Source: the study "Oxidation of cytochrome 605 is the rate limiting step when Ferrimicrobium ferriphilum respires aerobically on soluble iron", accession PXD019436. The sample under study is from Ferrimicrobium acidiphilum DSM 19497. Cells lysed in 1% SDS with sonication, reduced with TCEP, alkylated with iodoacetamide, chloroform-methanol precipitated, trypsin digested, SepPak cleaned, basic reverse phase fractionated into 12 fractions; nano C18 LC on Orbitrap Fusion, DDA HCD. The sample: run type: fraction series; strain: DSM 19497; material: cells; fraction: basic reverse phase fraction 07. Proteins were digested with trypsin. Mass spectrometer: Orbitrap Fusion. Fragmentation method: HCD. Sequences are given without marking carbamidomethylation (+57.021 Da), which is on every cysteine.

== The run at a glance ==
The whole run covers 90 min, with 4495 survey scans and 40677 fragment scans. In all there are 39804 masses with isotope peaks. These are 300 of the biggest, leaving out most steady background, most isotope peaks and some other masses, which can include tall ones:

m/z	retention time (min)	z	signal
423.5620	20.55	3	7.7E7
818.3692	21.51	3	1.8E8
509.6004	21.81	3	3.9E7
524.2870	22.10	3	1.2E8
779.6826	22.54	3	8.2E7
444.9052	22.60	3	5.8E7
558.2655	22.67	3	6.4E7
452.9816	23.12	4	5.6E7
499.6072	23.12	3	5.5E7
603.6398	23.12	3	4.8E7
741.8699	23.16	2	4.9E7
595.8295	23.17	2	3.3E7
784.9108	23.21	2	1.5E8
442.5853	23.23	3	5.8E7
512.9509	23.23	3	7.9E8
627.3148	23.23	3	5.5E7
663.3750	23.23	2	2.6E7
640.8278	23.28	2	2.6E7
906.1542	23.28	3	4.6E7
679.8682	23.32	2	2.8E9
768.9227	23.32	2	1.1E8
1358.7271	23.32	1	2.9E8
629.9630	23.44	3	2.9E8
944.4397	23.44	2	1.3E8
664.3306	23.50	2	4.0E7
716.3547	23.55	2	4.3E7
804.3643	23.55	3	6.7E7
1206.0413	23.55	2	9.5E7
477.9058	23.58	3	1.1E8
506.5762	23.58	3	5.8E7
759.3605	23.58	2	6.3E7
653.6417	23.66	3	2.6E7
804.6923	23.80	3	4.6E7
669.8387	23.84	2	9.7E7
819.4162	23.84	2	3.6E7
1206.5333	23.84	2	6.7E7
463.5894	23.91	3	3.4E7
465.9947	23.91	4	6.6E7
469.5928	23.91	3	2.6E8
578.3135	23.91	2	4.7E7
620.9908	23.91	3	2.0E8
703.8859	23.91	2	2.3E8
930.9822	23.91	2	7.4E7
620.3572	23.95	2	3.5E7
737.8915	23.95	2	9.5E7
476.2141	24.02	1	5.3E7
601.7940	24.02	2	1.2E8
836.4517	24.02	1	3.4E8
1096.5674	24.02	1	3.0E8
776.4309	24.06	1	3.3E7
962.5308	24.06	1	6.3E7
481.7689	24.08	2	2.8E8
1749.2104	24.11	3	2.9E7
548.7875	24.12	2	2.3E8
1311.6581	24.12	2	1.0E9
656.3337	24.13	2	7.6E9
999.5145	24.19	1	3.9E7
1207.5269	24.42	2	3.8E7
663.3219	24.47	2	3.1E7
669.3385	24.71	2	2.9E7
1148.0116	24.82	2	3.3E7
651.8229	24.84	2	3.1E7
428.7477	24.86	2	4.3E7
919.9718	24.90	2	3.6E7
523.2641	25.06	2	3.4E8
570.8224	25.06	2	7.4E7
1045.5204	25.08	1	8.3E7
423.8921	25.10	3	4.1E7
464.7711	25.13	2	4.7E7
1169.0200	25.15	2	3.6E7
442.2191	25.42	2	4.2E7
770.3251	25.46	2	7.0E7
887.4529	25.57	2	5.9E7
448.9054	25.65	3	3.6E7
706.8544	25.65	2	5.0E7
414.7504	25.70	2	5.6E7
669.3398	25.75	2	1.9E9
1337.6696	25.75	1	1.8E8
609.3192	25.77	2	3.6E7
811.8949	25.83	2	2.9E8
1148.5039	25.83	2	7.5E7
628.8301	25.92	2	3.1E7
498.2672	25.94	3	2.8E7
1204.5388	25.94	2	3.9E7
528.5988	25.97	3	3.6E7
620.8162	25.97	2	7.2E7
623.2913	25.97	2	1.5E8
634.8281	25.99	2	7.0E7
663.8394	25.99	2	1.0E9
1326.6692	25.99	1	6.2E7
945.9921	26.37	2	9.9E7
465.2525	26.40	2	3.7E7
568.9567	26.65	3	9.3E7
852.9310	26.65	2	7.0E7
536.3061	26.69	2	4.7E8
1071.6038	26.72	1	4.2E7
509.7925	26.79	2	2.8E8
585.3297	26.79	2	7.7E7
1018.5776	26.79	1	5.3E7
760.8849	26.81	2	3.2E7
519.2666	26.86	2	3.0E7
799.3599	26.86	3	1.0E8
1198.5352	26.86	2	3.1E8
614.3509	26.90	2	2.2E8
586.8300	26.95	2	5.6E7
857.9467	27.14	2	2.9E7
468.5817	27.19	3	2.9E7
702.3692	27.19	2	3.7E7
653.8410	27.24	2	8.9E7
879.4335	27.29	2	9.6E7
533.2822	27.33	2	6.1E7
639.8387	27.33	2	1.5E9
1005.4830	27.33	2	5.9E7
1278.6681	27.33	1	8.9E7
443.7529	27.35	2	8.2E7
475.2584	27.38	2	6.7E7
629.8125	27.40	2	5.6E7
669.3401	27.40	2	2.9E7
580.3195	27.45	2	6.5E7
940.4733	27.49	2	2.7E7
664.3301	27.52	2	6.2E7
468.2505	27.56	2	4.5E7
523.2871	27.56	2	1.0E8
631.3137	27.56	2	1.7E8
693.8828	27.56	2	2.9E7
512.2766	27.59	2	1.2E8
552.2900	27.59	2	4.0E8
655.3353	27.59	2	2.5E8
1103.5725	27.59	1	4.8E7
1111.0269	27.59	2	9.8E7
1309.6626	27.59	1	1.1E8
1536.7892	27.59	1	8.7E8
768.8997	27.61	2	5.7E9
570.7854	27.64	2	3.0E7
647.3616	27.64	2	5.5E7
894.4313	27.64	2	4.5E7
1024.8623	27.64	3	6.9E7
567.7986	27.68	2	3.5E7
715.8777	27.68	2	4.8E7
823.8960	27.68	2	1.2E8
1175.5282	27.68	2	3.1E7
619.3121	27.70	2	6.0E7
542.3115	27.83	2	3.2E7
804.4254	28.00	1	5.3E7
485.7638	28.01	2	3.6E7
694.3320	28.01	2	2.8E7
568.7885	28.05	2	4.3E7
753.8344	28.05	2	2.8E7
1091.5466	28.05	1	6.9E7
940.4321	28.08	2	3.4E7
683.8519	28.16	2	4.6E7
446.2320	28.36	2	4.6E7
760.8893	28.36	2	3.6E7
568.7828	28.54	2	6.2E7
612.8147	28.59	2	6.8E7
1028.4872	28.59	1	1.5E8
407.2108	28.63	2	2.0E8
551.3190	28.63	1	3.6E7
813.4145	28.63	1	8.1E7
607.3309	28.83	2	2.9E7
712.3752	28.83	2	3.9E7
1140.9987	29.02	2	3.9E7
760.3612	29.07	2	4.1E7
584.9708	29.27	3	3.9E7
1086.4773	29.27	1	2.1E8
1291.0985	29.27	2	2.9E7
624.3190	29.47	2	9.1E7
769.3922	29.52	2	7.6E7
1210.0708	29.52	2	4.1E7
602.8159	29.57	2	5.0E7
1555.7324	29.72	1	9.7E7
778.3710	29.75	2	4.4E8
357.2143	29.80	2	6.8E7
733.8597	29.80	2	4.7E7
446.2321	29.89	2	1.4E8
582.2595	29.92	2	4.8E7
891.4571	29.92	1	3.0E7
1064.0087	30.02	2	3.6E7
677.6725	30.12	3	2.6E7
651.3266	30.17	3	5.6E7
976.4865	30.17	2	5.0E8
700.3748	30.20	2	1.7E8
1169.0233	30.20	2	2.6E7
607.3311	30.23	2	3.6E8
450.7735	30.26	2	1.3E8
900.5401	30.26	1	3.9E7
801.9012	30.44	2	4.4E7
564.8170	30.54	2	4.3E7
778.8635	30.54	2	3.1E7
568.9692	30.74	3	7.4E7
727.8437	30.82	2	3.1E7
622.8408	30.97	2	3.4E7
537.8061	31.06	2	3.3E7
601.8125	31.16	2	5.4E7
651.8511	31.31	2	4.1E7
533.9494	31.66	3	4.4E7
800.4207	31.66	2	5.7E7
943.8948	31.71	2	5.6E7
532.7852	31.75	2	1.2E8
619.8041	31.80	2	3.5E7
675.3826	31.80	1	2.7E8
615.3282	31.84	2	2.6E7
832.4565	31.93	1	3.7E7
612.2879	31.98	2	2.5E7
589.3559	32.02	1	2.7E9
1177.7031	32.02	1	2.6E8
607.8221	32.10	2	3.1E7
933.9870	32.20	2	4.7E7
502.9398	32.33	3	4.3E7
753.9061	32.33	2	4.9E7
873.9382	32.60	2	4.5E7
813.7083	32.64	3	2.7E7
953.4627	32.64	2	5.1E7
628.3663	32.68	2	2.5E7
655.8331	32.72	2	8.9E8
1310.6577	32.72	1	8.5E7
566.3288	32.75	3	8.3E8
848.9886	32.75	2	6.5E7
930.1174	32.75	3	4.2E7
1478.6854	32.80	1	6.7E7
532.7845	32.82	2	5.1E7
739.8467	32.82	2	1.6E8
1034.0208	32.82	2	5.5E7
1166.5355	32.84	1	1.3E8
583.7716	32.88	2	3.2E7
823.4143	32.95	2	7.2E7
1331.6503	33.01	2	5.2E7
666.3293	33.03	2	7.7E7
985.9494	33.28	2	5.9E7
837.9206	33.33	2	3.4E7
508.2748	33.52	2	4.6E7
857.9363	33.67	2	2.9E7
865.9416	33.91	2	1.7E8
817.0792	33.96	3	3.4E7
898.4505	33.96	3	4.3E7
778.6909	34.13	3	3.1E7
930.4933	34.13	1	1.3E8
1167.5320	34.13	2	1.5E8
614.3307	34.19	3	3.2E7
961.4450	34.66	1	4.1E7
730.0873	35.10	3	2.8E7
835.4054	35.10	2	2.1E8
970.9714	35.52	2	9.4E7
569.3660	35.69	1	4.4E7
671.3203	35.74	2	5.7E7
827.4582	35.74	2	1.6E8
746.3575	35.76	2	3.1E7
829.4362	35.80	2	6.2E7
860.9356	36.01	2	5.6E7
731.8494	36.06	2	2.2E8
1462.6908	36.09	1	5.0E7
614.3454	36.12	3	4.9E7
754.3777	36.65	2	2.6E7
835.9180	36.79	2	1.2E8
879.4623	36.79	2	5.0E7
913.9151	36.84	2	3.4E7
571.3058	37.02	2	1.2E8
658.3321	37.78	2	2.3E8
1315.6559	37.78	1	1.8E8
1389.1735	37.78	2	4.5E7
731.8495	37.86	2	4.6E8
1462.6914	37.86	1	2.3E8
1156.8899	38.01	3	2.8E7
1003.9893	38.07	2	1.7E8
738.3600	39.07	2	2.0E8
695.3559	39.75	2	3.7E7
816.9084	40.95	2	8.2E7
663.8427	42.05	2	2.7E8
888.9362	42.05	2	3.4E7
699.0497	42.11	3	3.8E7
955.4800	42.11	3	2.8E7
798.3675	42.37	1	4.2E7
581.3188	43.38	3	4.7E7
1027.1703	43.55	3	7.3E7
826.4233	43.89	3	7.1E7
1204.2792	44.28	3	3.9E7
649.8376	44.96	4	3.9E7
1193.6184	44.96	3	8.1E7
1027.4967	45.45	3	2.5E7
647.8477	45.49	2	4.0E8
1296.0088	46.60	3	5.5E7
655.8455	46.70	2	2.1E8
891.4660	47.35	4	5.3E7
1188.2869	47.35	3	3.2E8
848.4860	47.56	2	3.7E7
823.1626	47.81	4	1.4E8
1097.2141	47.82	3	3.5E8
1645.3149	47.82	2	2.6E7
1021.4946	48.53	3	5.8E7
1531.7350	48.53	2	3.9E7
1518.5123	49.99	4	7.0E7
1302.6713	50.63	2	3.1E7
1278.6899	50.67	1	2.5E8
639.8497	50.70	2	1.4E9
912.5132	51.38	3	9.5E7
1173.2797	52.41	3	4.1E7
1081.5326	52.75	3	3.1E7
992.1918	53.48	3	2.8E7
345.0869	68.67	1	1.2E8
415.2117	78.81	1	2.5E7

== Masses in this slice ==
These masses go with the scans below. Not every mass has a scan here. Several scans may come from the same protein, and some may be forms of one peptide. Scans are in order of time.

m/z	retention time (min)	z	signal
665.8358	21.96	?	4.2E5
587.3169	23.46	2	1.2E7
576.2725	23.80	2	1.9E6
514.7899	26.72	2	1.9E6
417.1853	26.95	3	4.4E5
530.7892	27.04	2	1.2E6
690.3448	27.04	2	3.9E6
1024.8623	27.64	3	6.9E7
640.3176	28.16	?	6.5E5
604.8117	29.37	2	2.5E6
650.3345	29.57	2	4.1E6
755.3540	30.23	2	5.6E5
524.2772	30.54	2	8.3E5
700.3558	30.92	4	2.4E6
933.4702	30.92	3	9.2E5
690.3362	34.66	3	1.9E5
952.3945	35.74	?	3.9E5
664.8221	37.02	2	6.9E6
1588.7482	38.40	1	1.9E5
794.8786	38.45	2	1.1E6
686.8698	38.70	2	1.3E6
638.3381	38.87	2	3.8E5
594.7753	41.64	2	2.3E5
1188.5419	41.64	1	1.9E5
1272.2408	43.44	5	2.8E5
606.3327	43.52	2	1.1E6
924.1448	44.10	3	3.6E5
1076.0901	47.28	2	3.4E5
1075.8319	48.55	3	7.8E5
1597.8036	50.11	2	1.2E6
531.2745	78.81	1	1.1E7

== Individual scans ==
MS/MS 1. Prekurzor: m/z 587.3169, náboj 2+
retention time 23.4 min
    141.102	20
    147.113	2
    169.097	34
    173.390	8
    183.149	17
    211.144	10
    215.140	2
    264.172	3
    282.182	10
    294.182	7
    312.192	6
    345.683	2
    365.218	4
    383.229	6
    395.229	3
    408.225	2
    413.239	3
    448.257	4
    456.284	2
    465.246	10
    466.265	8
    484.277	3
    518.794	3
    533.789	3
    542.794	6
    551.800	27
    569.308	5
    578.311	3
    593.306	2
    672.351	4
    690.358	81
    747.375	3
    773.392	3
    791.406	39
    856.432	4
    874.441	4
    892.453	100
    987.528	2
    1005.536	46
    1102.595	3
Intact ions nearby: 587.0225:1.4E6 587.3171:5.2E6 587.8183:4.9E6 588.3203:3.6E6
Marked peaks:
m/z 147.113: y(1)+ +K
m/z 294.182: y(2)+ +F
m/z 408.225: y(4)+ +GG
m/z 465.246: y(5)+ +G
m/z 593.306: y(6)+ +Q
m/z 690.358: y(7)+ +P
m/z 345.683: y(7)++
m/z 791.406: y(8)+ +T
m/z 892.453: y(9)+ +T
m/z 1005.536: y(10)+ +I
m/z 1102.595: y(11)+ +P
m/z 551.800: y(11)++
m/z 169.097: b(2)+ +AP
m/z 282.182: b(3)+ +I
m/z 383.229: b(4)+ +T
m/z 484.277: b(5)+ +T
m/z 773.392: y(8)-H2O+
m/z 874.441: y(9)-H2O+
m/z 987.528: y(10)-H2O+
m/z 542.794: y(11)-H2O++
m/z 264.172: b(3)-H2O+
m/z 365.218: b(4)-H2O+
m/z 466.265: b(5)-H2O+
m/z 141.102: a(2)+
m/z 456.284: a(5)+
m/z 578.311: precursor-H2O++
m/z 183.149: int PI-CO
m/z 211.144: int PI
m/z 215.140: int IT
m/z 312.192: int PIT
m/z 413.239: int PITT
Candidates, best first:
- APITTPQGGGFK, 0.99

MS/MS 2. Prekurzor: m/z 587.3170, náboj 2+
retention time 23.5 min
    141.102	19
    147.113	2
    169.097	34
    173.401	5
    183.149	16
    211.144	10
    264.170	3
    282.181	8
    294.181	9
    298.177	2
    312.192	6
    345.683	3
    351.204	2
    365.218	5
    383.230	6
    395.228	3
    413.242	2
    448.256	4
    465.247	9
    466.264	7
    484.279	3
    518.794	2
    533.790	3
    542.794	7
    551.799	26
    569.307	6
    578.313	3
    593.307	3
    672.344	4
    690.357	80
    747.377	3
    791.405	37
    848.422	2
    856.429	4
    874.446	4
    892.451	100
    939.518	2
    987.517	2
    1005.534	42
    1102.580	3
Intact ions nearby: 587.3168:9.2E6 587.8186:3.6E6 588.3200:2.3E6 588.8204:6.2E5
The same precursor as scan 1 and at about the same time. Recurring here: scan 1's y(5)+, y(6)+, y(7)+, y(7)++, y(8)+, y(9)+, y(10)+ and y(11)++.
Marked peaks:
m/z 147.113: y(1)+ +K
m/z 294.181: y(2)+ +F
m/z 351.204: y(3)+ +G
m/z 465.247: y(5)+ +GG
m/z 593.307: y(6)+ +Q
m/z 690.357: y(7)+ +P
m/z 345.683: y(7)++
m/z 791.405: y(8)+ +T
m/z 892.451: y(9)+ +T
m/z 1005.534: y(10)+ +I
m/z 551.799: y(11)++ +P
m/z 169.097: b(2)+ +AP
m/z 282.181: b(3)+ +I
m/z 383.230: b(4)+ +T
m/z 484.279: b(5)+ +T
m/z 874.446: y(9)-H2O+
m/z 542.794: y(11)-H2O++
m/z 264.170: b(3)-H2O+
m/z 365.218: b(4)-H2O+
m/z 466.264: b(5)-H2O+
m/z 141.102: a(2)+
m/z 578.313: precursor-H2O++
m/z 183.149: int PI-CO
m/z 211.144: int PI
m/z 312.192: int PIT
m/z 413.242: int PITT
Candidates, best first:
- APITTPQGGGFK, 0.99

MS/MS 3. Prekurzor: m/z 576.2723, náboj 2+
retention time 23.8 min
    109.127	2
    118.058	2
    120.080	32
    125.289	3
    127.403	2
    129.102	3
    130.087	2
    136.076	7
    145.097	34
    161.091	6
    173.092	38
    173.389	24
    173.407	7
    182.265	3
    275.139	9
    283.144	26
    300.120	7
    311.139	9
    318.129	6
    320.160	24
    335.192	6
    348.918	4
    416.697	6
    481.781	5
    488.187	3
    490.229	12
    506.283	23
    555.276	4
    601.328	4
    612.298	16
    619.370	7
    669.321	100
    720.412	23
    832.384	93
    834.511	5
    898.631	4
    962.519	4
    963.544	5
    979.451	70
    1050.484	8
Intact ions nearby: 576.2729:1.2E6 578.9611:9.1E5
Marked peaks: none
Candidates, best first: unknown

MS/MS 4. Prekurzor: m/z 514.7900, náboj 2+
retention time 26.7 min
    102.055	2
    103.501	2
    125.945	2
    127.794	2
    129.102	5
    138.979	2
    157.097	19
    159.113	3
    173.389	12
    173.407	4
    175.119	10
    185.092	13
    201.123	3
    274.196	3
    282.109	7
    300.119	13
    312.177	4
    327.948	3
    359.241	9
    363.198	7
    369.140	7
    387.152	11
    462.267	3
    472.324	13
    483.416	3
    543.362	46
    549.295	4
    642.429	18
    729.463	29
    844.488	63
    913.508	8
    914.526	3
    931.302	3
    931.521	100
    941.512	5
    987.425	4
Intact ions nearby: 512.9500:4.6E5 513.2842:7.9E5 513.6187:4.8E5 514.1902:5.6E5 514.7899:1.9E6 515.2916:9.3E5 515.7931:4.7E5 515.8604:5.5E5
Marked peaks:
m/z 175.119: y(1)+ +R
m/z 359.241: y(3)+ +AI
m/z 472.324: y(4)+ +L
m/z 543.362: y(5)+ +A
m/z 642.429: y(6)+ +V
m/z 729.463: y(7)+ +S
m/z 844.488: y(8)+ +D
m/z 931.521: y(9)+ +S
m/z 185.092: b(2)+ +PS
m/z 300.119: b(3)+ +D
m/z 387.152: b(4)+ +S
m/z 913.508: y(9)-H2O+
m/z 282.109: b(3)-H2O+
m/z 369.140: b(4)-H2O+
m/z 157.097: a(2)+
Candidates, best first:
- PSDSVALAIR, 0.99

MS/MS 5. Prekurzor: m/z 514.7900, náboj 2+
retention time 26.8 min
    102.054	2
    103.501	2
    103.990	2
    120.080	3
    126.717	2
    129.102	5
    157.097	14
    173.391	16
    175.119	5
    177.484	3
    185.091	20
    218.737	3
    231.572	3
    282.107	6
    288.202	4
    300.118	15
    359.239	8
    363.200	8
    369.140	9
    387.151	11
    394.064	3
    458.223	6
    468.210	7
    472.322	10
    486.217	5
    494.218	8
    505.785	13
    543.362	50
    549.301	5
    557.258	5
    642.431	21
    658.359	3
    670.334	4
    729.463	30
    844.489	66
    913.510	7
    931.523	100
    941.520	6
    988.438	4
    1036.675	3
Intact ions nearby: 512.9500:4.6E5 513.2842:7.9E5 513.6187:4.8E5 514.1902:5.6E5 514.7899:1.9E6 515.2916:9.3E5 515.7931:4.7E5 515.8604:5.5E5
Same precursor as scan 4 and at about the same time. Shared peaks include scan 4's y(1)+, y(3)+, y(4)+, y(5)+, y(6)+, y(7)+, y(8)+ and y(9)+.
Marked peaks:
m/z 175.119: y(1)+ +R
m/z 288.202: y(2)+ +I
m/z 359.239: y(3)+ +A
m/z 472.322: y(4)+ +L
m/z 543.362: y(5)+ +A
m/z 642.431: y(6)+ +V
m/z 729.463: y(7)+ +S
m/z 844.489: y(8)+ +D
m/z 931.523: y(9)+ +S
m/z 185.091: b(2)+ +PS
m/z 300.118: b(3)+ +D
m/z 387.151: b(4)+ +S
m/z 486.217: b(5)+ +V
m/z 557.258: b(6)+ +A
m/z 670.334: b(7)+ +L
m/z 913.510: y(9)-H2O+
m/z 282.107: b(3)-H2O+
m/z 369.140: b(4)-H2O+
m/z 468.210: b(5)-H2O+
m/z 157.097: a(2)+
m/z 458.223: a(5)+
m/z 505.785: precursor-H2O++
Candidates, best first:
- PSDSVALAIR, 0.99

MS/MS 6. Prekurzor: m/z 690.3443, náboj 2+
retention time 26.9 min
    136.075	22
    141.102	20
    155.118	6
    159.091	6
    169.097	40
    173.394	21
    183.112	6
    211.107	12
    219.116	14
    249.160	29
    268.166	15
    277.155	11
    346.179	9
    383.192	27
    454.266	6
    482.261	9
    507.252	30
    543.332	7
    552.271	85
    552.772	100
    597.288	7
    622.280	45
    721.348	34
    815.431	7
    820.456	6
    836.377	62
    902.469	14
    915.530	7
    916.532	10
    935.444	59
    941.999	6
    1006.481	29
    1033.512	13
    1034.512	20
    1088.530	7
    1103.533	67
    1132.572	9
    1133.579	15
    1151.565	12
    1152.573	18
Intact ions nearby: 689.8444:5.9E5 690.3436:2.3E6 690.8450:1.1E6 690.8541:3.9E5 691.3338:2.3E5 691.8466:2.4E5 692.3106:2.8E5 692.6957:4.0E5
Marked peaks:
m/z 507.252: y(5)+
m/z 622.280: y(6)+ +N[Deamidated]
m/z 721.348: y(7)+ +V
m/z 836.377: y(8)+ +D
m/z 935.444: y(9)+ +V
m/z 1006.481: y(10)+ +A
m/z 1103.533: y(11)+ +P
m/z 552.271: y(11)++
m/z 277.155: b(2)+ +LY
m/z 249.160: a(2)+
m/z 141.102: int PA-CO
m/z 169.097: int PA
m/z 268.166: int PAV
m/z 383.192: int PAVD
m/z 482.261: int PAVDV
m/z 597.288: int PAVDVN[Deamidated]
m/z 136.075: immonium Y
m/z 552.772: y(11)++ isotope
Candidates, best first:
- LYPAVDVN[Deamidated]GSSTR, 0.90

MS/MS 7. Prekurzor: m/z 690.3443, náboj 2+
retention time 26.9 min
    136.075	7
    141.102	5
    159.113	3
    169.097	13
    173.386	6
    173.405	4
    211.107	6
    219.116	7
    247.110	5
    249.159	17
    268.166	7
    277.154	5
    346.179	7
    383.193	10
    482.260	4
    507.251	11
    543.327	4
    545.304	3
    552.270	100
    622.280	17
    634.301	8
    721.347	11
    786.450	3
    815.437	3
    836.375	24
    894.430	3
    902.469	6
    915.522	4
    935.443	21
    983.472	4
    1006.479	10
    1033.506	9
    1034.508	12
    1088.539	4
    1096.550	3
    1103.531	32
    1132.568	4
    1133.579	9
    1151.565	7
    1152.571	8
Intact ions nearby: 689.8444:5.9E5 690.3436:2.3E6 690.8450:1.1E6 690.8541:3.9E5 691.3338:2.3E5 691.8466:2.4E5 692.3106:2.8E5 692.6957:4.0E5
Same precursor as scan 6 and at about the same time. Shared peaks include that scan's y(5)+, y(6)+, y(7)+, y(8)+, y(9)+, y(10)+, y(11)+ and y(11)++.
Marked peaks:
m/z 507.251: y(5)+
m/z 622.280: y(6)+ +N[Deamidated]
m/z 721.347: y(7)+ +V
m/z 836.375: y(8)+ +D
m/z 935.443: y(9)+ +V
m/z 1006.479: y(10)+ +A
m/z 1103.531: y(11)+ +P
m/z 552.270: y(11)++
m/z 277.154: b(2)+ +LY
m/z 249.159: a(2)+
m/z 141.102: int PA-CO
m/z 169.097: int PA
m/z 268.166: int PAV
m/z 383.193: int PAVD
m/z 482.260: int PAVDV
m/z 136.075: immonium Y
Candidates, best first:
- LYPAVDVN[Deamidated]GSSTR, 0.99

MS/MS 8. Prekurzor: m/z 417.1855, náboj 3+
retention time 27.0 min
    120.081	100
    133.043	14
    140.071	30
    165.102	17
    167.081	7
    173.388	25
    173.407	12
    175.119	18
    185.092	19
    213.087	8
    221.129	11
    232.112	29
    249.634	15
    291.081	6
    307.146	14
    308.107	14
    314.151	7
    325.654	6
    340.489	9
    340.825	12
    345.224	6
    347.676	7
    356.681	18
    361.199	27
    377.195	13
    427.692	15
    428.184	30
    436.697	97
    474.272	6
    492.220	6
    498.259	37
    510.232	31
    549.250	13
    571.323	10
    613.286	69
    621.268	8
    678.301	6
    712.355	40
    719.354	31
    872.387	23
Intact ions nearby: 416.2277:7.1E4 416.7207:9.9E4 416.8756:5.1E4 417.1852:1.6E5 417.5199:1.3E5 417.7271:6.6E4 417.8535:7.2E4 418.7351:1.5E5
Marked peaks:
m/z 175.119: y(1)+ +R
m/z 361.199: y(2)+ +W
m/z 498.259: y(3)+ +H
m/z 249.634: y(3)++
m/z 613.286: y(4)+ +D
m/z 307.146: y(4)++
m/z 712.355: y(5)+ +V
m/z 356.681: y(5)++
m/z 872.387: y(6)+ +C
m/z 436.697: y(6)++
m/z 510.232: y(7)++ +F
m/z 340.489: y(7)+++
m/z 347.676: y(5)-H2O++
m/z 427.692: y(6)-H2O++
m/z 428.184: y(6)-NH3++
m/z 213.087: b(2)-H2O+
m/z 308.107: int FC
m/z 120.081: immonium F
m/z 133.043: immonium C(cam)
Candidates, best first:
- ETFCVDHWR, 0.99

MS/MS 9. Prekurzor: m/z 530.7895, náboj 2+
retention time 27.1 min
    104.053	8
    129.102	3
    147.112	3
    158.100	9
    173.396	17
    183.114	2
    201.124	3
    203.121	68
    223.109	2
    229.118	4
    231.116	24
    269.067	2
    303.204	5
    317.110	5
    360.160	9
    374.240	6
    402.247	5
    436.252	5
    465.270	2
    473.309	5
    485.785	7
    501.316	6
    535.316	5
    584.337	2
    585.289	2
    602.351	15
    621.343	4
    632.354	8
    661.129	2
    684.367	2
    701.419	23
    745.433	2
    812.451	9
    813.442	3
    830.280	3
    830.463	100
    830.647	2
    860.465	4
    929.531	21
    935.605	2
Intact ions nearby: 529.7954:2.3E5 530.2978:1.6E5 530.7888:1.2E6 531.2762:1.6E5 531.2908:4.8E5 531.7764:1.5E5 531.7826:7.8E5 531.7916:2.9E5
Marked peaks:
m/z 147.112: y(1)+ +K
m/z 303.204: y(3)+ +GV
m/z 374.240: y(4)+ +A
m/z 473.309: y(5)+ +V
m/z 602.351: y(6)+ +E
m/z 701.419: y(7)+ +V
m/z 830.463: y(8)+ +E
m/z 929.531: y(9)+ +V
m/z 465.270: y(9)++
m/z 231.116: b(2)+ +MV
m/z 360.160: b(3)+ +E
m/z 129.102: y(1)-H2O+
m/z 584.337: y(6)-H2O+
m/z 812.451: y(8)-H2O+
m/z 813.442: y(8)-NH3+
m/z 203.121: a(2)+
m/z 201.124: int VE-CO
m/z 229.118: int VE
m/z 104.053: immonium M
Candidates, best first:
- MVEVEVAGVK, 0.99

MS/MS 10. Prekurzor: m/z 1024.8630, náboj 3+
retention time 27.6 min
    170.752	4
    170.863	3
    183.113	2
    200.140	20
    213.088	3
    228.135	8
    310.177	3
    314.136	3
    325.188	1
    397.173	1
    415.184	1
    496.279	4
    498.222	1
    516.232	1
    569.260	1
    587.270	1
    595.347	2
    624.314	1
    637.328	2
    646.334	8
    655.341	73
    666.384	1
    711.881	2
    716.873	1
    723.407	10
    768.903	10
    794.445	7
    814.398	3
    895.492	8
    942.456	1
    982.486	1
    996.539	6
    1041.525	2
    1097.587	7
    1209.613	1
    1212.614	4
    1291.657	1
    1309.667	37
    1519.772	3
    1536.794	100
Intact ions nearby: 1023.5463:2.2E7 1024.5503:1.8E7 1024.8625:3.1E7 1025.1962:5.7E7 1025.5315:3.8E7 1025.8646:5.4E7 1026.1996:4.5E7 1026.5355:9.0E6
Marked peaks: none
Candidates, best first: no peptide assigned

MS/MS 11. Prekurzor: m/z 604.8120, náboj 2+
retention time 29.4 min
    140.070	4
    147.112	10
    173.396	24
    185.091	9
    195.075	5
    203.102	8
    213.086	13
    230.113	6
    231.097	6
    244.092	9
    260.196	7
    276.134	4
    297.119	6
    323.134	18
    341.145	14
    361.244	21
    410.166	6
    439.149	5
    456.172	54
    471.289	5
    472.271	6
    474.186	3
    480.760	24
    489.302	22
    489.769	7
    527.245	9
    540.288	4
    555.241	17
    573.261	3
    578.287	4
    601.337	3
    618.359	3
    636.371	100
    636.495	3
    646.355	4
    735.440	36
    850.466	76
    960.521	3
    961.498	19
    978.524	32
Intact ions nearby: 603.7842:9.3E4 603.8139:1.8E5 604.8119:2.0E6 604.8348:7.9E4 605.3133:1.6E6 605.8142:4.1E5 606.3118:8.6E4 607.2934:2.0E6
Marked peaks:
m/z 147.112: y(1)+ +K
m/z 260.196: y(2)+ +L
m/z 361.244: y(3)+ +T
m/z 489.302: y(4)+ +Q
m/z 636.371: y(5)+ +F
m/z 735.440: y(6)+ +V
m/z 850.466: y(7)+ +D
m/z 978.524: y(8)+ +Q
m/z 489.769: y(8)++
m/z 540.288: y(9)++ +T
m/z 231.097: b(2)+ +Q[Deamidated]T
m/z 474.186: b(4)+ +QD
m/z 471.289: y(4)-H2O+
m/z 472.271: y(4)-NH3+
m/z 618.359: y(5)-H2O+
m/z 960.521: y(8)-H2O+
m/z 961.498: y(8)-NH3+
m/z 480.760: y(8)-H2O++
m/z 213.086: b(2)-H2O+
m/z 341.145: b(3)-H2O+
m/z 456.172: b(4)-H2O+
m/z 555.241: b(5)-H2O+
m/z 203.102: a(2)+
m/z 230.113: int TQ
m/z 244.092: int QD
m/z 276.134: int FQ
Candidates, best first:
- Q[Deamidated]TQDVFQTLK, 0.99

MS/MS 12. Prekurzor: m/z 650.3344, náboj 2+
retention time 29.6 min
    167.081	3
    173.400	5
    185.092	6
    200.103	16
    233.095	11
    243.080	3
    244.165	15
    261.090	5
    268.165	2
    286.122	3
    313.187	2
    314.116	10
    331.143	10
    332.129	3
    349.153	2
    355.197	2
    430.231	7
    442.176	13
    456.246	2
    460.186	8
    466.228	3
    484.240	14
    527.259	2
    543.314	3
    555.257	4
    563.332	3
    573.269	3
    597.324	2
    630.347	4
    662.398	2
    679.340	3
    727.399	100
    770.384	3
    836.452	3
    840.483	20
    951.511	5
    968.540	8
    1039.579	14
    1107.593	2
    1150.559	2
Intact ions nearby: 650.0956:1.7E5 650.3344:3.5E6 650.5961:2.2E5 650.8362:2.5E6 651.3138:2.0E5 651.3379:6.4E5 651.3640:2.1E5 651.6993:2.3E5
Marked peaks:
m/z 244.165: y(2)+ +PK
m/z 430.231: y(4)+ +GE
m/z 543.314: y(5)+ +I
m/z 630.347: y(6)+ +S
m/z 727.399: y(7)+ +P
m/z 840.483: y(8)+ +I
m/z 968.540: y(9)+ +Q
m/z 1039.579: y(10)+ +A
m/z 261.090: b(2)+ +EM
m/z 332.129: b(3)+ +A
m/z 460.186: b(4)+ +Q
m/z 573.269: b(5)+ +I
m/z 355.197: y(3)-H2O+
m/z 951.511: y(9)-NH3+
m/z 243.080: b(2)-H2O+
m/z 314.116: b(3)-H2O+
m/z 442.176: b(4)-H2O+
m/z 555.257: b(5)-H2O+
m/z 233.095: a(2)+
m/z 167.081: int PS-H2O
m/z 185.092: int PS
m/z 200.103: int AQ
m/z 313.187: int AQI
m/z 331.143: int MAQ
m/z 484.240: int PSIGE
Candidates, best first:
- EMAQIPSIGEPK, 0.99

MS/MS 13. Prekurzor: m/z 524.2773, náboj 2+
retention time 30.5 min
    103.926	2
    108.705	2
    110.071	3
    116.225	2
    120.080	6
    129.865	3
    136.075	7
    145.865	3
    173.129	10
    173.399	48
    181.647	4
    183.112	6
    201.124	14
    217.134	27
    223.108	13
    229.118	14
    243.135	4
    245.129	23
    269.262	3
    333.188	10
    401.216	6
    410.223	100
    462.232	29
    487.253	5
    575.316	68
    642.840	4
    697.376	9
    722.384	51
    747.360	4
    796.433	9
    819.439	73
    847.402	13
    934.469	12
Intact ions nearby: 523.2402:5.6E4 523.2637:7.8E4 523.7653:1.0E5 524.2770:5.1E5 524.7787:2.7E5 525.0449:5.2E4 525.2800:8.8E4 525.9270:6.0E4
Marked peaks:
m/z 333.188: y(3)+ +ASR
m/z 462.232: y(4)+ +E
m/z 575.316: y(5)+ +L
m/z 722.384: y(6)+ +F
m/z 819.439: y(7)+ +P
m/z 410.223: y(7)++
m/z 934.469: y(8)+ +D
m/z 229.118: b(2)+ +ID
m/z 223.108: y(4)-NH3++
m/z 401.216: y(7)-H2O++
m/z 201.124: a(2)+
m/z 217.134: int PF-CO
m/z 243.135: int LE
m/z 245.129: int PF
m/z 487.253: int PFLE
m/z 120.080: immonium F
Candidates, best first:
- IDPFLEASR, 0.99

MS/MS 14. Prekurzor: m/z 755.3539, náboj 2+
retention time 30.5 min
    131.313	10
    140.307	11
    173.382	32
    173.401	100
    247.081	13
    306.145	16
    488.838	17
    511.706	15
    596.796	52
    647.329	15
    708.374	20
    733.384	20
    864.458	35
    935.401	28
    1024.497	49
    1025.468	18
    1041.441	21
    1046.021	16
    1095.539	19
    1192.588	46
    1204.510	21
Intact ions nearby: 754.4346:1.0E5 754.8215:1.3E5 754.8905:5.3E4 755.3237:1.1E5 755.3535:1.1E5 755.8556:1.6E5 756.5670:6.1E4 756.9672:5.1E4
Marked peaks:
m/z 708.374: y(6)+
m/z 864.458: y(8)+ +GV
m/z 1024.497: y(9)+ +C
m/z 1095.539: y(10)+ +A
m/z 1192.588: y(11)+ +P
m/z 596.796: y(11)++
m/z 647.329: y(12)++ +T
Candidates, best first:
- TDTPACGVSLGFER, 0.90

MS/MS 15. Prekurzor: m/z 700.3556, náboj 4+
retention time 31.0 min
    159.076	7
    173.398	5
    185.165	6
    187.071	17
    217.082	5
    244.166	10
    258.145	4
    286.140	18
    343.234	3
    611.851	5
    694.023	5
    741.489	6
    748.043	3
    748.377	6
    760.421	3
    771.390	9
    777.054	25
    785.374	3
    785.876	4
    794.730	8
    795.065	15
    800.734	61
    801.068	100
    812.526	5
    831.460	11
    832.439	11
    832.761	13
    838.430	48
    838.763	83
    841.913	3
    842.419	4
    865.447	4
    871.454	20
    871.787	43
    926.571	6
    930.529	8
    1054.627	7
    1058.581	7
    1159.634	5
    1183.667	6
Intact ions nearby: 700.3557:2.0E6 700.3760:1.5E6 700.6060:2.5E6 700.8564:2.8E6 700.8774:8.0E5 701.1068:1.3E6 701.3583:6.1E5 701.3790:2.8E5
Marked peaks:
m/z 760.421: y(6)+
m/z 831.460: y(7)+ +A
m/z 930.529: y(8)+ +V
m/z 1058.581: y(9)+ +Q
m/z 1159.634: y(10)+ +T
m/z 748.043: y(19)+++
m/z 777.054: y(20)+++ +S
m/z 800.734: y(21)+++ +A
m/z 838.430: y(22)+++ +I
m/z 871.454: y(23)+++ +V
m/z 187.071: b(2)+ +GE
m/z 286.140: b(3)+ +V
m/z 794.730: b(22)+++
m/z 159.076: a(2)+
m/z 258.145: a(3)+
m/z 748.377: y(19)+++ isotope
m/z 795.065: b(22)+++ isotope
m/z 801.068: y(21)+++ isotope
m/z 838.763: y(22)+++ isotope
m/z 871.787: y(23)+++ isotope
Candidates, best first:
- GEVIASTFDRPAEEHTQVAELTIER, 0.90
Further peaks fit a co-eluting peptide: SEEGANATLALVPK, 2+, precursor 700.37. Ions: b(2)+ 217.082, y(2)+ 244.166, y(3)+ 343.234, y(7)+ 741.489, y(8)+ 812.526, y(9)+ 926.571, y(11)+ 1054.627, y(12)+ 1183.667

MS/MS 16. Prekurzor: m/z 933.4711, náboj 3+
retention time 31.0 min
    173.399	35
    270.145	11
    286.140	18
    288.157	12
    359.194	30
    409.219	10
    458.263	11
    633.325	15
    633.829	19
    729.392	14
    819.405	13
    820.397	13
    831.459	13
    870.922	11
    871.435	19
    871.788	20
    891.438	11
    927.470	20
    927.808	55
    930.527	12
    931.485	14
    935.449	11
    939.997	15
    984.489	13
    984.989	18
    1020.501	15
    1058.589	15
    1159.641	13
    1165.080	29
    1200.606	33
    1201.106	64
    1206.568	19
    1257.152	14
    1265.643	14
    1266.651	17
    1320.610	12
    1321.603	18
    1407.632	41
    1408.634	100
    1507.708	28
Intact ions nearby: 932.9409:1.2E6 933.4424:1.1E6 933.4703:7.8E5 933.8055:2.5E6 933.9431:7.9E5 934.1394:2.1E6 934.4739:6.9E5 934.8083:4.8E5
The same neutral mass as scan 15, in a different charge state and at about the same time. The peaks in common include scan 15's b(3)+, y(7)+, y(8)+, y(9)+ and y(10)+.
Marked peaks:
m/z 831.459: y(7)+
m/z 930.527: y(8)+ +V
m/z 1058.589: y(9)+ +Q
m/z 1159.641: y(10)+ +T
m/z 939.997: y(16)++
m/z 1165.080: y(20)++
m/z 1200.606: y(21)++ +A
m/z 1257.152: y(22)++ +I
m/z 286.140: b(3)+ +GEV
m/z 820.397: b(15)++
m/z 870.922: b(16)++ +T
m/z 984.489: b(18)++ +QV
m/z 931.485: y(16)-NH3++
m/z 927.470: precursor-H2O+++
m/z 927.808: precursor-NH3+++
m/z 984.989: b(18)++ isotope
m/z 1201.106: y(21)++ isotope
Candidates, best first:
- GEVIASTFDRPAEEHTQVAELTIER, 0.90
Further peaks fit a co-eluting peptide: SSLAVSDGEQYGYVAYR, 2+, precursor 932.94. Ions: b(3)+ 288.157, b(4)+ 359.194, b(5)+ 458.263, y(7)+ 891.438, y(12)+ 1407.632

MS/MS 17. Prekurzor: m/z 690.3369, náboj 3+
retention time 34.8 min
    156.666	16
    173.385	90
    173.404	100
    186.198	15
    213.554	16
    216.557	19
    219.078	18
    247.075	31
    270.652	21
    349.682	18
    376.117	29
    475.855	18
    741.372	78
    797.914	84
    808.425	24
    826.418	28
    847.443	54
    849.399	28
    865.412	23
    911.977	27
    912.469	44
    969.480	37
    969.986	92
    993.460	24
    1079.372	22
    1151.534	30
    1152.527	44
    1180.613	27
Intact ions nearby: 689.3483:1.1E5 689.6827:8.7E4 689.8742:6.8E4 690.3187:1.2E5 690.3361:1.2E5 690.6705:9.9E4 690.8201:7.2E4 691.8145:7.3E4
Marked peaks:
m/z 849.399: y(8)+
m/z 741.372: y(13)++
m/z 797.914: y(14)++ +I
m/z 847.443: y(15)++ +V
m/z 911.977: y(16)++ +E
m/z 969.480: y(17)++ +D
m/z 247.075: b(2)+ +MD
m/z 376.117: b(3)+ +E
m/z 219.078: a(2)+
Candidates, best first:
- MDEVIFEEVKGTGNMELK, 0.90

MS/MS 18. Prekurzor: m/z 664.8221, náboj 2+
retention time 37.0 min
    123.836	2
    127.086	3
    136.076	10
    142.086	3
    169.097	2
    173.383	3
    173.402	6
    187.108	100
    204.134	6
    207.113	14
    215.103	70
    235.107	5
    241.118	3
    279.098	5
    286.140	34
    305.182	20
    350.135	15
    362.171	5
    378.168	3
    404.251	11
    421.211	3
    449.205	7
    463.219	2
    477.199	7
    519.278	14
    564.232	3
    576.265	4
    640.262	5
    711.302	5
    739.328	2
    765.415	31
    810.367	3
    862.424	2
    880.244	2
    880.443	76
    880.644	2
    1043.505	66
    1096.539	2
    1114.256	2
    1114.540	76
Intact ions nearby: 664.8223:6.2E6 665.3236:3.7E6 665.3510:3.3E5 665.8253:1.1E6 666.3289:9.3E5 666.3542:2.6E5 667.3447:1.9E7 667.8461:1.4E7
Marked peaks: none
Candidates, best first: unidentified

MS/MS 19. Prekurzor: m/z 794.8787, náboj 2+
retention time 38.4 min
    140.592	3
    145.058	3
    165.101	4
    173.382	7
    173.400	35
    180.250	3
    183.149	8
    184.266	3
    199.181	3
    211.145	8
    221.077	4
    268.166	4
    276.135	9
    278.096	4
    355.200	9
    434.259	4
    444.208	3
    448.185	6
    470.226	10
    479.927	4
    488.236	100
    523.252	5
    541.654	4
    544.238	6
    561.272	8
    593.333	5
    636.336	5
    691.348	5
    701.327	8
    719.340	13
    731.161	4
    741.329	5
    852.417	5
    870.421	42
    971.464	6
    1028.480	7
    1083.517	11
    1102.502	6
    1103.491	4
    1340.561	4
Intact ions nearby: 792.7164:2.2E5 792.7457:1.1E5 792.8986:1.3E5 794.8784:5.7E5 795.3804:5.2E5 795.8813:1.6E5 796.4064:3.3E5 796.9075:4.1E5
Marked peaks:
m/z 221.077: y(2)+ +SD
m/z 278.096: y(3)+ +G
m/z 488.236: y(5)+ +PL
m/z 870.421: y(9)+
m/z 971.464: y(10)+ +T
m/z 1028.480: y(11)+ +G
m/z 448.185: b(4)+
m/z 561.272: b(5)+ +I
m/z 719.340: b(7)+ +GT
m/z 470.226: y(5)-H2O+
m/z 852.417: y(9)-H2O+
m/z 544.238: b(5)-NH3+
m/z 701.327: b(7)-H2O+
m/z 1083.517: b(11)-H2O+
m/z 145.058: a(2)+
m/z 183.149: int PL-CO
m/z 211.145: int PL
m/z 268.166: int PLG
m/z 276.135: int FQ
m/z 355.200: int PLGS
m/z 593.333: int PEGVPL
Candidates, best first:
- GDFQIGTPEGVPLGSD, 0.90

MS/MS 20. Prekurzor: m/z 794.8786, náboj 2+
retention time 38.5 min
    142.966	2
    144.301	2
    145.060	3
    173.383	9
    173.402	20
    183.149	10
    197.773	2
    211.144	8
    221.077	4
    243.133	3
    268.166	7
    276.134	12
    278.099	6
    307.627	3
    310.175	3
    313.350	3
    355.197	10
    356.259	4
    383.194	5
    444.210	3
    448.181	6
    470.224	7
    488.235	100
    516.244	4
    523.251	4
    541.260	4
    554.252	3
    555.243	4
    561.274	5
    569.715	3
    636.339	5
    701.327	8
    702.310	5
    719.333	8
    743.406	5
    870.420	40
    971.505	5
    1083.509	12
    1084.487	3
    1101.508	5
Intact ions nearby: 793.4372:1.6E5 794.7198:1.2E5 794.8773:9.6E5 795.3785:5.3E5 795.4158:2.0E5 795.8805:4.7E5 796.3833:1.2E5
The same precursor as scan 19 and at about the same time. Shared peaks include that scan's b(4)+, b(5)+, b(7)+, y(2)+, y(3)+, y(5)+ and y(9)+.
Marked peaks:
m/z 221.077: y(2)+ +SD
m/z 278.099: y(3)+ +G
m/z 488.235: y(5)+ +PL
m/z 870.420: y(9)+
m/z 448.181: b(4)+
m/z 561.274: b(5)+ +I
m/z 719.333: b(7)+ +GT
m/z 1101.508: b(11)+
m/z 470.224: y(5)-H2O+
m/z 701.327: b(7)-H2O+
m/z 702.310: b(7)-NH3+
m/z 1083.509: b(11)-H2O+
m/z 1084.487: b(11)-NH3+
m/z 145.060: a(2)+
m/z 183.149: int PL-CO
m/z 211.144: int PL
m/z 268.166: int PLG
m/z 276.134: int FQ
m/z 355.197: int PLGS
m/z 383.194: int PEGV
Candidates, best first:
- GDFQIGTPEGVPLGSD, 0.90

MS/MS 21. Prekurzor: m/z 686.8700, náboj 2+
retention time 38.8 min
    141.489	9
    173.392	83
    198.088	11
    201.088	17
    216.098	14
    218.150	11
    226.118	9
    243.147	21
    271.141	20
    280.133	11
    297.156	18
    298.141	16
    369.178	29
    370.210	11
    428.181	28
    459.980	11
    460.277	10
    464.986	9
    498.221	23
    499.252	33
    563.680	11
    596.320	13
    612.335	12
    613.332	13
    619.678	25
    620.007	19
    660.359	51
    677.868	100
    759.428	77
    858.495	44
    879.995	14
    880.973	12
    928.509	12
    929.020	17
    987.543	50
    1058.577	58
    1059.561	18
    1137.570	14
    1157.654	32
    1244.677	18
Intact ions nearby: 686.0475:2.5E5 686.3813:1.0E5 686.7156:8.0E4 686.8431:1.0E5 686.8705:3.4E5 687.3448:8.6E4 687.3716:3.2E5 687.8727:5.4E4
Marked peaks:
m/z 218.150: y(2)+ +AK
m/z 460.277: y(4)+ +LQ[Deamidated]
m/z 660.359: y(6)+ +AE
m/z 759.428: y(7)+ +V
m/z 858.495: y(8)+ +V
m/z 987.543: y(9)+ +E
m/z 1058.577: y(10)+ +A
m/z 1157.654: y(11)+ +V
m/z 1244.677: y(12)+ +S
m/z 216.098: b(2)+ +QS
m/z 198.088: b(2)-H2O+
m/z 297.156: b(3)-H2O+
m/z 298.141: b(3)-NH3+
m/z 369.178: b(4)-NH3+
m/z 498.221: b(5)-NH3+
m/z 1137.570: b(11)-H2O+
m/z 677.868: precursor-H2O++
m/z 201.088: int AE
Candidates, best first:
- QSVAEVVAELQ[Deamidated]AK, 0.95

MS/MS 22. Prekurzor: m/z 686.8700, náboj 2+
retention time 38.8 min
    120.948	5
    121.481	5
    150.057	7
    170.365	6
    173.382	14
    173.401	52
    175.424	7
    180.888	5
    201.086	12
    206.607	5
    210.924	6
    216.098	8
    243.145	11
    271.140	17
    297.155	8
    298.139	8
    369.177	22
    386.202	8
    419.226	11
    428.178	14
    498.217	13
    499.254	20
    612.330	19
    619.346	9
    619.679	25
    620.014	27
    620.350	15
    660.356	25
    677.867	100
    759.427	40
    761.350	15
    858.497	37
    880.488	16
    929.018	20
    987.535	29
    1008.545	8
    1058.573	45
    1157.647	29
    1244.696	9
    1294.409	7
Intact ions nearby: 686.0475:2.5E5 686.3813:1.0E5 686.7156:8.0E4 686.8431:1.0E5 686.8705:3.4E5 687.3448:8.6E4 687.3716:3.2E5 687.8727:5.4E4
Same precursor as scan 21 and at about the same time. The peaks in common include that scan's b(2)+, y(6)+, y(7)+, y(8)+, y(9)+, y(10)+ and y(11)+.
Marked peaks:
m/z 660.356: y(6)+
m/z 759.427: y(7)+ +V
m/z 858.497: y(8)+ +V
m/z 987.535: y(9)+ +E
m/z 1058.573: y(10)+ +A
m/z 1157.647: y(11)+ +V
m/z 216.098: b(2)+ +QS
m/z 386.202: b(4)+ +VA
m/z 297.155: b(3)-H2O+
m/z 298.139: b(3)-NH3+
m/z 369.177: b(4)-NH3+
m/z 498.217: b(5)-NH3+
m/z 1008.545: b(10)-H2O+
m/z 677.867: precursor-H2O++
m/z 201.086: int AE
Candidates, best first:
- QSVAEVVAELQ[Deamidated]AK, 0.90

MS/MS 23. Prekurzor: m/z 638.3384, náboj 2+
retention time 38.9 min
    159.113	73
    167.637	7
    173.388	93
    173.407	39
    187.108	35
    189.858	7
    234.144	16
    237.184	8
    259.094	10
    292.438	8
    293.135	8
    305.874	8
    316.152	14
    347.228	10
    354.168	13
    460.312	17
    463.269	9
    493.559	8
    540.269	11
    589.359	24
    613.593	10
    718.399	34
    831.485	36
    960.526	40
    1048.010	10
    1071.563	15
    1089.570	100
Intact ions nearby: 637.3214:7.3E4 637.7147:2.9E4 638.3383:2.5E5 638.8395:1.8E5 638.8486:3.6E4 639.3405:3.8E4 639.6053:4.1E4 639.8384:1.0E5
Marked peaks:
m/z 234.144: y(2)+ +SK
m/z 347.228: y(3)+ +L
m/z 460.312: y(4)+ +L
m/z 589.359: y(5)+ +E
m/z 718.399: y(6)+ +E
m/z 831.485: y(7)+ +L
m/z 960.526: y(8)+ +E
m/z 1089.570: y(9)+ +E
m/z 187.108: b(2)+ +SV
m/z 316.152: b(3)+ +E
m/z 1071.563: y(9)-H2O+
m/z 540.269: b(5)-H2O+
m/z 159.113: a(2)+
m/z 259.094: int EE
Candidates, best first:
- SVEELEELLSK, 0.99

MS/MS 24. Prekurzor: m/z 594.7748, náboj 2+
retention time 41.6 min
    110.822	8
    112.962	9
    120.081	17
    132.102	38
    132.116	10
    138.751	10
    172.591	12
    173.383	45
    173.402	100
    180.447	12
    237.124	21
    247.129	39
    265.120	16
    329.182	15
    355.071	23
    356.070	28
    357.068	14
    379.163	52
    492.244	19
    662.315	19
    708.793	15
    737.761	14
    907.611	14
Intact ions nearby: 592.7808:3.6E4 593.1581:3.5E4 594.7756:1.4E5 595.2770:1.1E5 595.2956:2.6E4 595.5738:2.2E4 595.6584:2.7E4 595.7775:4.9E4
Marked peaks:
m/z 132.102: y(1)+ +L
m/z 247.129: y(2)+ +D
m/z 265.120: b(2)+ +TY
m/z 379.163: b(3)+ +N
m/z 492.244: b(4)+ +L
m/z 662.315: b(6)-H2O+
m/z 237.124: a(2)+
m/z 329.182: int NLT
m/z 120.081: immonium F
Candidates, best first:
- TYNLTSFDDL, 0.99

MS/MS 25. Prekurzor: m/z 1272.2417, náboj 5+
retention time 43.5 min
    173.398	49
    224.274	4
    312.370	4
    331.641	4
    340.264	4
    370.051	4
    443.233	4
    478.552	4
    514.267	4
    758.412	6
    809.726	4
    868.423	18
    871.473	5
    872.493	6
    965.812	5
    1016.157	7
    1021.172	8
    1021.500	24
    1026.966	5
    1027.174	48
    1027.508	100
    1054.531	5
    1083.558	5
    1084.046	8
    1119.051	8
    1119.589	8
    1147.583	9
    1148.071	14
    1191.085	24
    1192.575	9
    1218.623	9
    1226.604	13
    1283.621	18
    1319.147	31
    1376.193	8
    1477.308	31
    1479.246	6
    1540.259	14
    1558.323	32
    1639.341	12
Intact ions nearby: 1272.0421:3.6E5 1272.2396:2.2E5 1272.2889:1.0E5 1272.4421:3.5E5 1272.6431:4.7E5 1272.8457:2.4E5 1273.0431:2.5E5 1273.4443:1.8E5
Marked peaks: none
Candidates, best first: not identified

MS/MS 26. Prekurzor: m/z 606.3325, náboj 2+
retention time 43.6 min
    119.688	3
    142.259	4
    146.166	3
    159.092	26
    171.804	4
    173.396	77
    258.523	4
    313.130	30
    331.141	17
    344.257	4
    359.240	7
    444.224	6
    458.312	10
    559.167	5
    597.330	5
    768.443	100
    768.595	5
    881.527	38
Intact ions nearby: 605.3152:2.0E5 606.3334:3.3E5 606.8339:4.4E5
Marked peaks:
m/z 359.240: y(3)+ +ALR
m/z 458.312: y(4)+ +V
m/z 768.443: y(6)+ +YF
m/z 881.527: y(7)+ +L
m/z 331.141: b(3)+ +GSW
m/z 444.224: b(4)+ +L
m/z 313.130: b(3)-H2O+
m/z 597.330: precursor-H2O++
m/z 159.092: immonium W
Candidates, best first:
- GSWLYFVALR, 0.90

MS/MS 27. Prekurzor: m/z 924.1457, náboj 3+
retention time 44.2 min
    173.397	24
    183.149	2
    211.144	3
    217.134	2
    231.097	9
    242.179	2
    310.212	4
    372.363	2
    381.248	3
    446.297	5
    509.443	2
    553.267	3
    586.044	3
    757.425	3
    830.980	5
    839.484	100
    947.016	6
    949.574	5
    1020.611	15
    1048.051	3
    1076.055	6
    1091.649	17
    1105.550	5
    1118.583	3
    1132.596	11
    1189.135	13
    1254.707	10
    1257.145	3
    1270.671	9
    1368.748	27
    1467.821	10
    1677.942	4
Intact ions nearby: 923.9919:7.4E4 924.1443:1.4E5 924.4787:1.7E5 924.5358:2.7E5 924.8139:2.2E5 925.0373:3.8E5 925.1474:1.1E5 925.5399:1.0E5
Marked peaks:
m/z 231.097: y(2)+ +PD
m/z 1076.055: b(21)++
m/z 1132.596: b(22)++ +L
m/z 1189.135: b(23)++ +L
m/z 1270.671: b(24)++ +Y
Candidates, best first:
- ASTNLAVFHSPFLAHATSLQGLLYPD, 0.60

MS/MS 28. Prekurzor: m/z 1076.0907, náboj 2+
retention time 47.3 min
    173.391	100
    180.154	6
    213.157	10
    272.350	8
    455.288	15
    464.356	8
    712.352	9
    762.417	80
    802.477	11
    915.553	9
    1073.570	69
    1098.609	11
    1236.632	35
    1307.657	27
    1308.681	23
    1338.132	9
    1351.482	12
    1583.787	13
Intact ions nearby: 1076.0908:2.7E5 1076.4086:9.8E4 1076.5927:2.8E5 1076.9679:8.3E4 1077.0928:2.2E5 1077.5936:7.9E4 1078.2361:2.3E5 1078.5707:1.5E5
Marked peaks:
m/z 762.417: y(8)+
m/z 1073.570: y(11)+ +PVD
m/z 1236.632: y(12)+ +Y
m/z 1307.657: y(13)+ +A
m/z 1583.787: y(15)+ +YL
m/z 455.288: b(4)+
m/z 915.553: b(8)+
Candidates, best first:
- LIEVLYLAYPVDPGAAFTAK, 0.90

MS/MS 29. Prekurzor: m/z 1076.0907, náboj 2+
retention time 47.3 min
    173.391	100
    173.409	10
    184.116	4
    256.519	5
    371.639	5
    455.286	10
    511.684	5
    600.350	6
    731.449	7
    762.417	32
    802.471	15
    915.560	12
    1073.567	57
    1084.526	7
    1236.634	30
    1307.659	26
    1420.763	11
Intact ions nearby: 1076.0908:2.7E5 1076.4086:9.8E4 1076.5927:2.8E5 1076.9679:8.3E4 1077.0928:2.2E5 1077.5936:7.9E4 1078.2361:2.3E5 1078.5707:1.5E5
The same precursor as scan 28 and at about the same time. Shared peaks include scan 28's b(4)+, b(8)+, y(8)+, y(11)+, y(12)+ and y(13)+.
Marked peaks:
m/z 762.417: y(8)+
m/z 1073.567: y(11)+ +PVD
m/z 1236.634: y(12)+ +Y
m/z 1307.659: y(13)+ +A
m/z 1420.763: y(14)+ +L
m/z 455.286: b(4)+
m/z 915.560: b(8)+
Candidates, best first:
- LIEVLYLAYPVDPGAAFTAK, 0.90

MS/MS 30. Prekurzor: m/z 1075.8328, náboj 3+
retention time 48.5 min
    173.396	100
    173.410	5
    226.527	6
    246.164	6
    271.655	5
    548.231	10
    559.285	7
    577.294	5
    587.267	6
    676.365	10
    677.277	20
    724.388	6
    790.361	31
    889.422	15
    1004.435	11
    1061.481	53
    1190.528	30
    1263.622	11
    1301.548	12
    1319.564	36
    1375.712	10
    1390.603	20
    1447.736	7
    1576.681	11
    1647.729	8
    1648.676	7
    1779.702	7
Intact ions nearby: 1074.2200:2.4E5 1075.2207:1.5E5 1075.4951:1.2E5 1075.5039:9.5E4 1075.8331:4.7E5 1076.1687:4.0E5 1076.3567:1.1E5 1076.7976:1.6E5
Marked peaks:
m/z 548.231: y(4)+
m/z 677.277: y(5)+ +E
m/z 790.361: y(6)+ +I
m/z 889.422: y(7)+ +V
m/z 1004.435: y(8)+ +D
m/z 1061.481: y(9)+ +G
m/z 1190.528: y(10)+ +E
m/z 1319.564: y(11)+ +E
m/z 1390.603: y(12)+ +A
m/z 1576.681: y(14)+ +DA
m/z 1647.729: y(15)+ +A
m/z 577.294: b(6)+
m/z 676.365: b(7)+ +V
m/z 1375.712: b(13)+
m/z 1301.548: y(11)-H2O+
m/z 559.285: b(6)-H2O+
Candidates, best first:
- GAITSFVSEQELLAMADAAEEGDVIEDEER via the M+1 peak, 0.90

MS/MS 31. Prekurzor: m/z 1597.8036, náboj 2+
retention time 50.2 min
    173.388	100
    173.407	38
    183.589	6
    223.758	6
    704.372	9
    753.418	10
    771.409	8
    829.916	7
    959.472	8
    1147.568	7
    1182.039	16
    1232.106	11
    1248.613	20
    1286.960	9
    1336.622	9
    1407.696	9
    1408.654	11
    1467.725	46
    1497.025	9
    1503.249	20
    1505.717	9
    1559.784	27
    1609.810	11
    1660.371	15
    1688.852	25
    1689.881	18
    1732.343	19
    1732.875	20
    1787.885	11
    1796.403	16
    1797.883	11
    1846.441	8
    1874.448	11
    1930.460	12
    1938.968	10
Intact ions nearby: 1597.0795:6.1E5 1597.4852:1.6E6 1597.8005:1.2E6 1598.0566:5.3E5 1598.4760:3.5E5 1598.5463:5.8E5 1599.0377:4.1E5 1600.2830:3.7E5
Marked peaks: none
Candidates, best first: unassigned

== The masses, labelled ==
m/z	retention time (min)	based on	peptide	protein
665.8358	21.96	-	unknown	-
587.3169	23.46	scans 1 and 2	APITTPQGGGFK	icd1
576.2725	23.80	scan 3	unknown	-
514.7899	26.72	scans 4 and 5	PSDSVALAIR	BFN domain-containing protein (A0A0D8FXH5)
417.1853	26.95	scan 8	ETFCVDHWR	icd1
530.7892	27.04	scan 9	MVEVEVAGVK	BFN domain-containing protein (A0A0D8FXH5)
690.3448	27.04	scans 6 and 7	LYPAVDVN[Deamidated]GSSTR	rho
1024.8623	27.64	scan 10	unknown	-
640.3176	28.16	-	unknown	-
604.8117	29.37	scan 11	Q[Deamidated]TQDVFQTLK	icd1
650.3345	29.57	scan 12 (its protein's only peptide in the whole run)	EMAQIPSIGEPK	qcrB (rests on one peptide)
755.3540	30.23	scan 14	TDTPACGVSLGFER	hisS
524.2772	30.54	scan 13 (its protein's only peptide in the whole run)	IDPFLEASR	8-oxoguanine deaminase (A0A0D8FUH7) (rests on one peptide)
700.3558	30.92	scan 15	GEVIASTFDRPAEEHTQVAELTIER	rho
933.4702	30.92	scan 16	GEVIASTFDRPAEEHTQVAELTIER	rho
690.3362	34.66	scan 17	MDEVIFEEVKGTGNMELK	rho
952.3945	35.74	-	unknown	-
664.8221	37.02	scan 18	unknown	-
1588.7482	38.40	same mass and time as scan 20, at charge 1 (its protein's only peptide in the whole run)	GDFQIGTPEGVPLGSD	Uncharacterized protein (A0A0D8FYK0) (rests on one peptide)
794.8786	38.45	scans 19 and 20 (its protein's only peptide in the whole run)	GDFQIGTPEGVPLGSD	Uncharacterized protein (A0A0D8FYK0) (rests on one peptide)
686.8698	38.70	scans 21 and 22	QSVAEVVAELQ[Deamidated]AK	hisS
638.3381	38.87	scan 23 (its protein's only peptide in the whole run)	SVEELEELLSK	yfiN (rests on one peptide)
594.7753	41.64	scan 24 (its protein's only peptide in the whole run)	TYNLTSFDDL	pepO (rests on one peptide)
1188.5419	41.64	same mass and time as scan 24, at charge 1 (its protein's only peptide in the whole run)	TYNLTSFDDL	pepO (rests on one peptide)
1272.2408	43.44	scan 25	unknown	-
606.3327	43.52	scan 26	GSWLYFVALR	mltG
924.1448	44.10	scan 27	ASTNLAVFHSPFLAHATSLQGLLYPD (uncertain)	mltG, if the peptide is right
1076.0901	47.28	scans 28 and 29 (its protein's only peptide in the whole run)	LIEVLYLAYPVDPGAAFTAK	Helix-turn-helix domain protein (A0A0D8FQS2) (rests on one peptide)
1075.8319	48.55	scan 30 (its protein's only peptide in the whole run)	GAITSFVSEQELLAMADAAEEGDVIEDEER via the M+1 peak	corC (rests on one peptide)
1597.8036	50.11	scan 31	unknown	-
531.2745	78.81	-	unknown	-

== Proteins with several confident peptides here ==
- Scans 1, 2, 8 and 11: 3 peptides of Isocitrate dehydrogenase [NADP] (icd1, A0A0D8FWG7). These scans cover residues 73-84, 137-146 and 423-431 of its 483 residues.
- Scans 4, 5 and 9: 2 peptides of BFN domain-containing protein (FEAC_03450, A0A0D8FXH5). These scans cover residues 1-10 and 105-114 of its 167 residues.
- Scans 6, 7, 15, 16 and 17: 3 peptides of Transcription termination factor Rho (rho, A0A0D8FWA6). These scans cover residues 395-419, 497-514 and 524-536 of its 596 residues.
- Scans 14, 21 and 22: 2 peptides of Histidine--tRNA ligase (hisS, A0A0D8FTV4). These scans cover residues 206-218 and 317-330 of its 424 residues.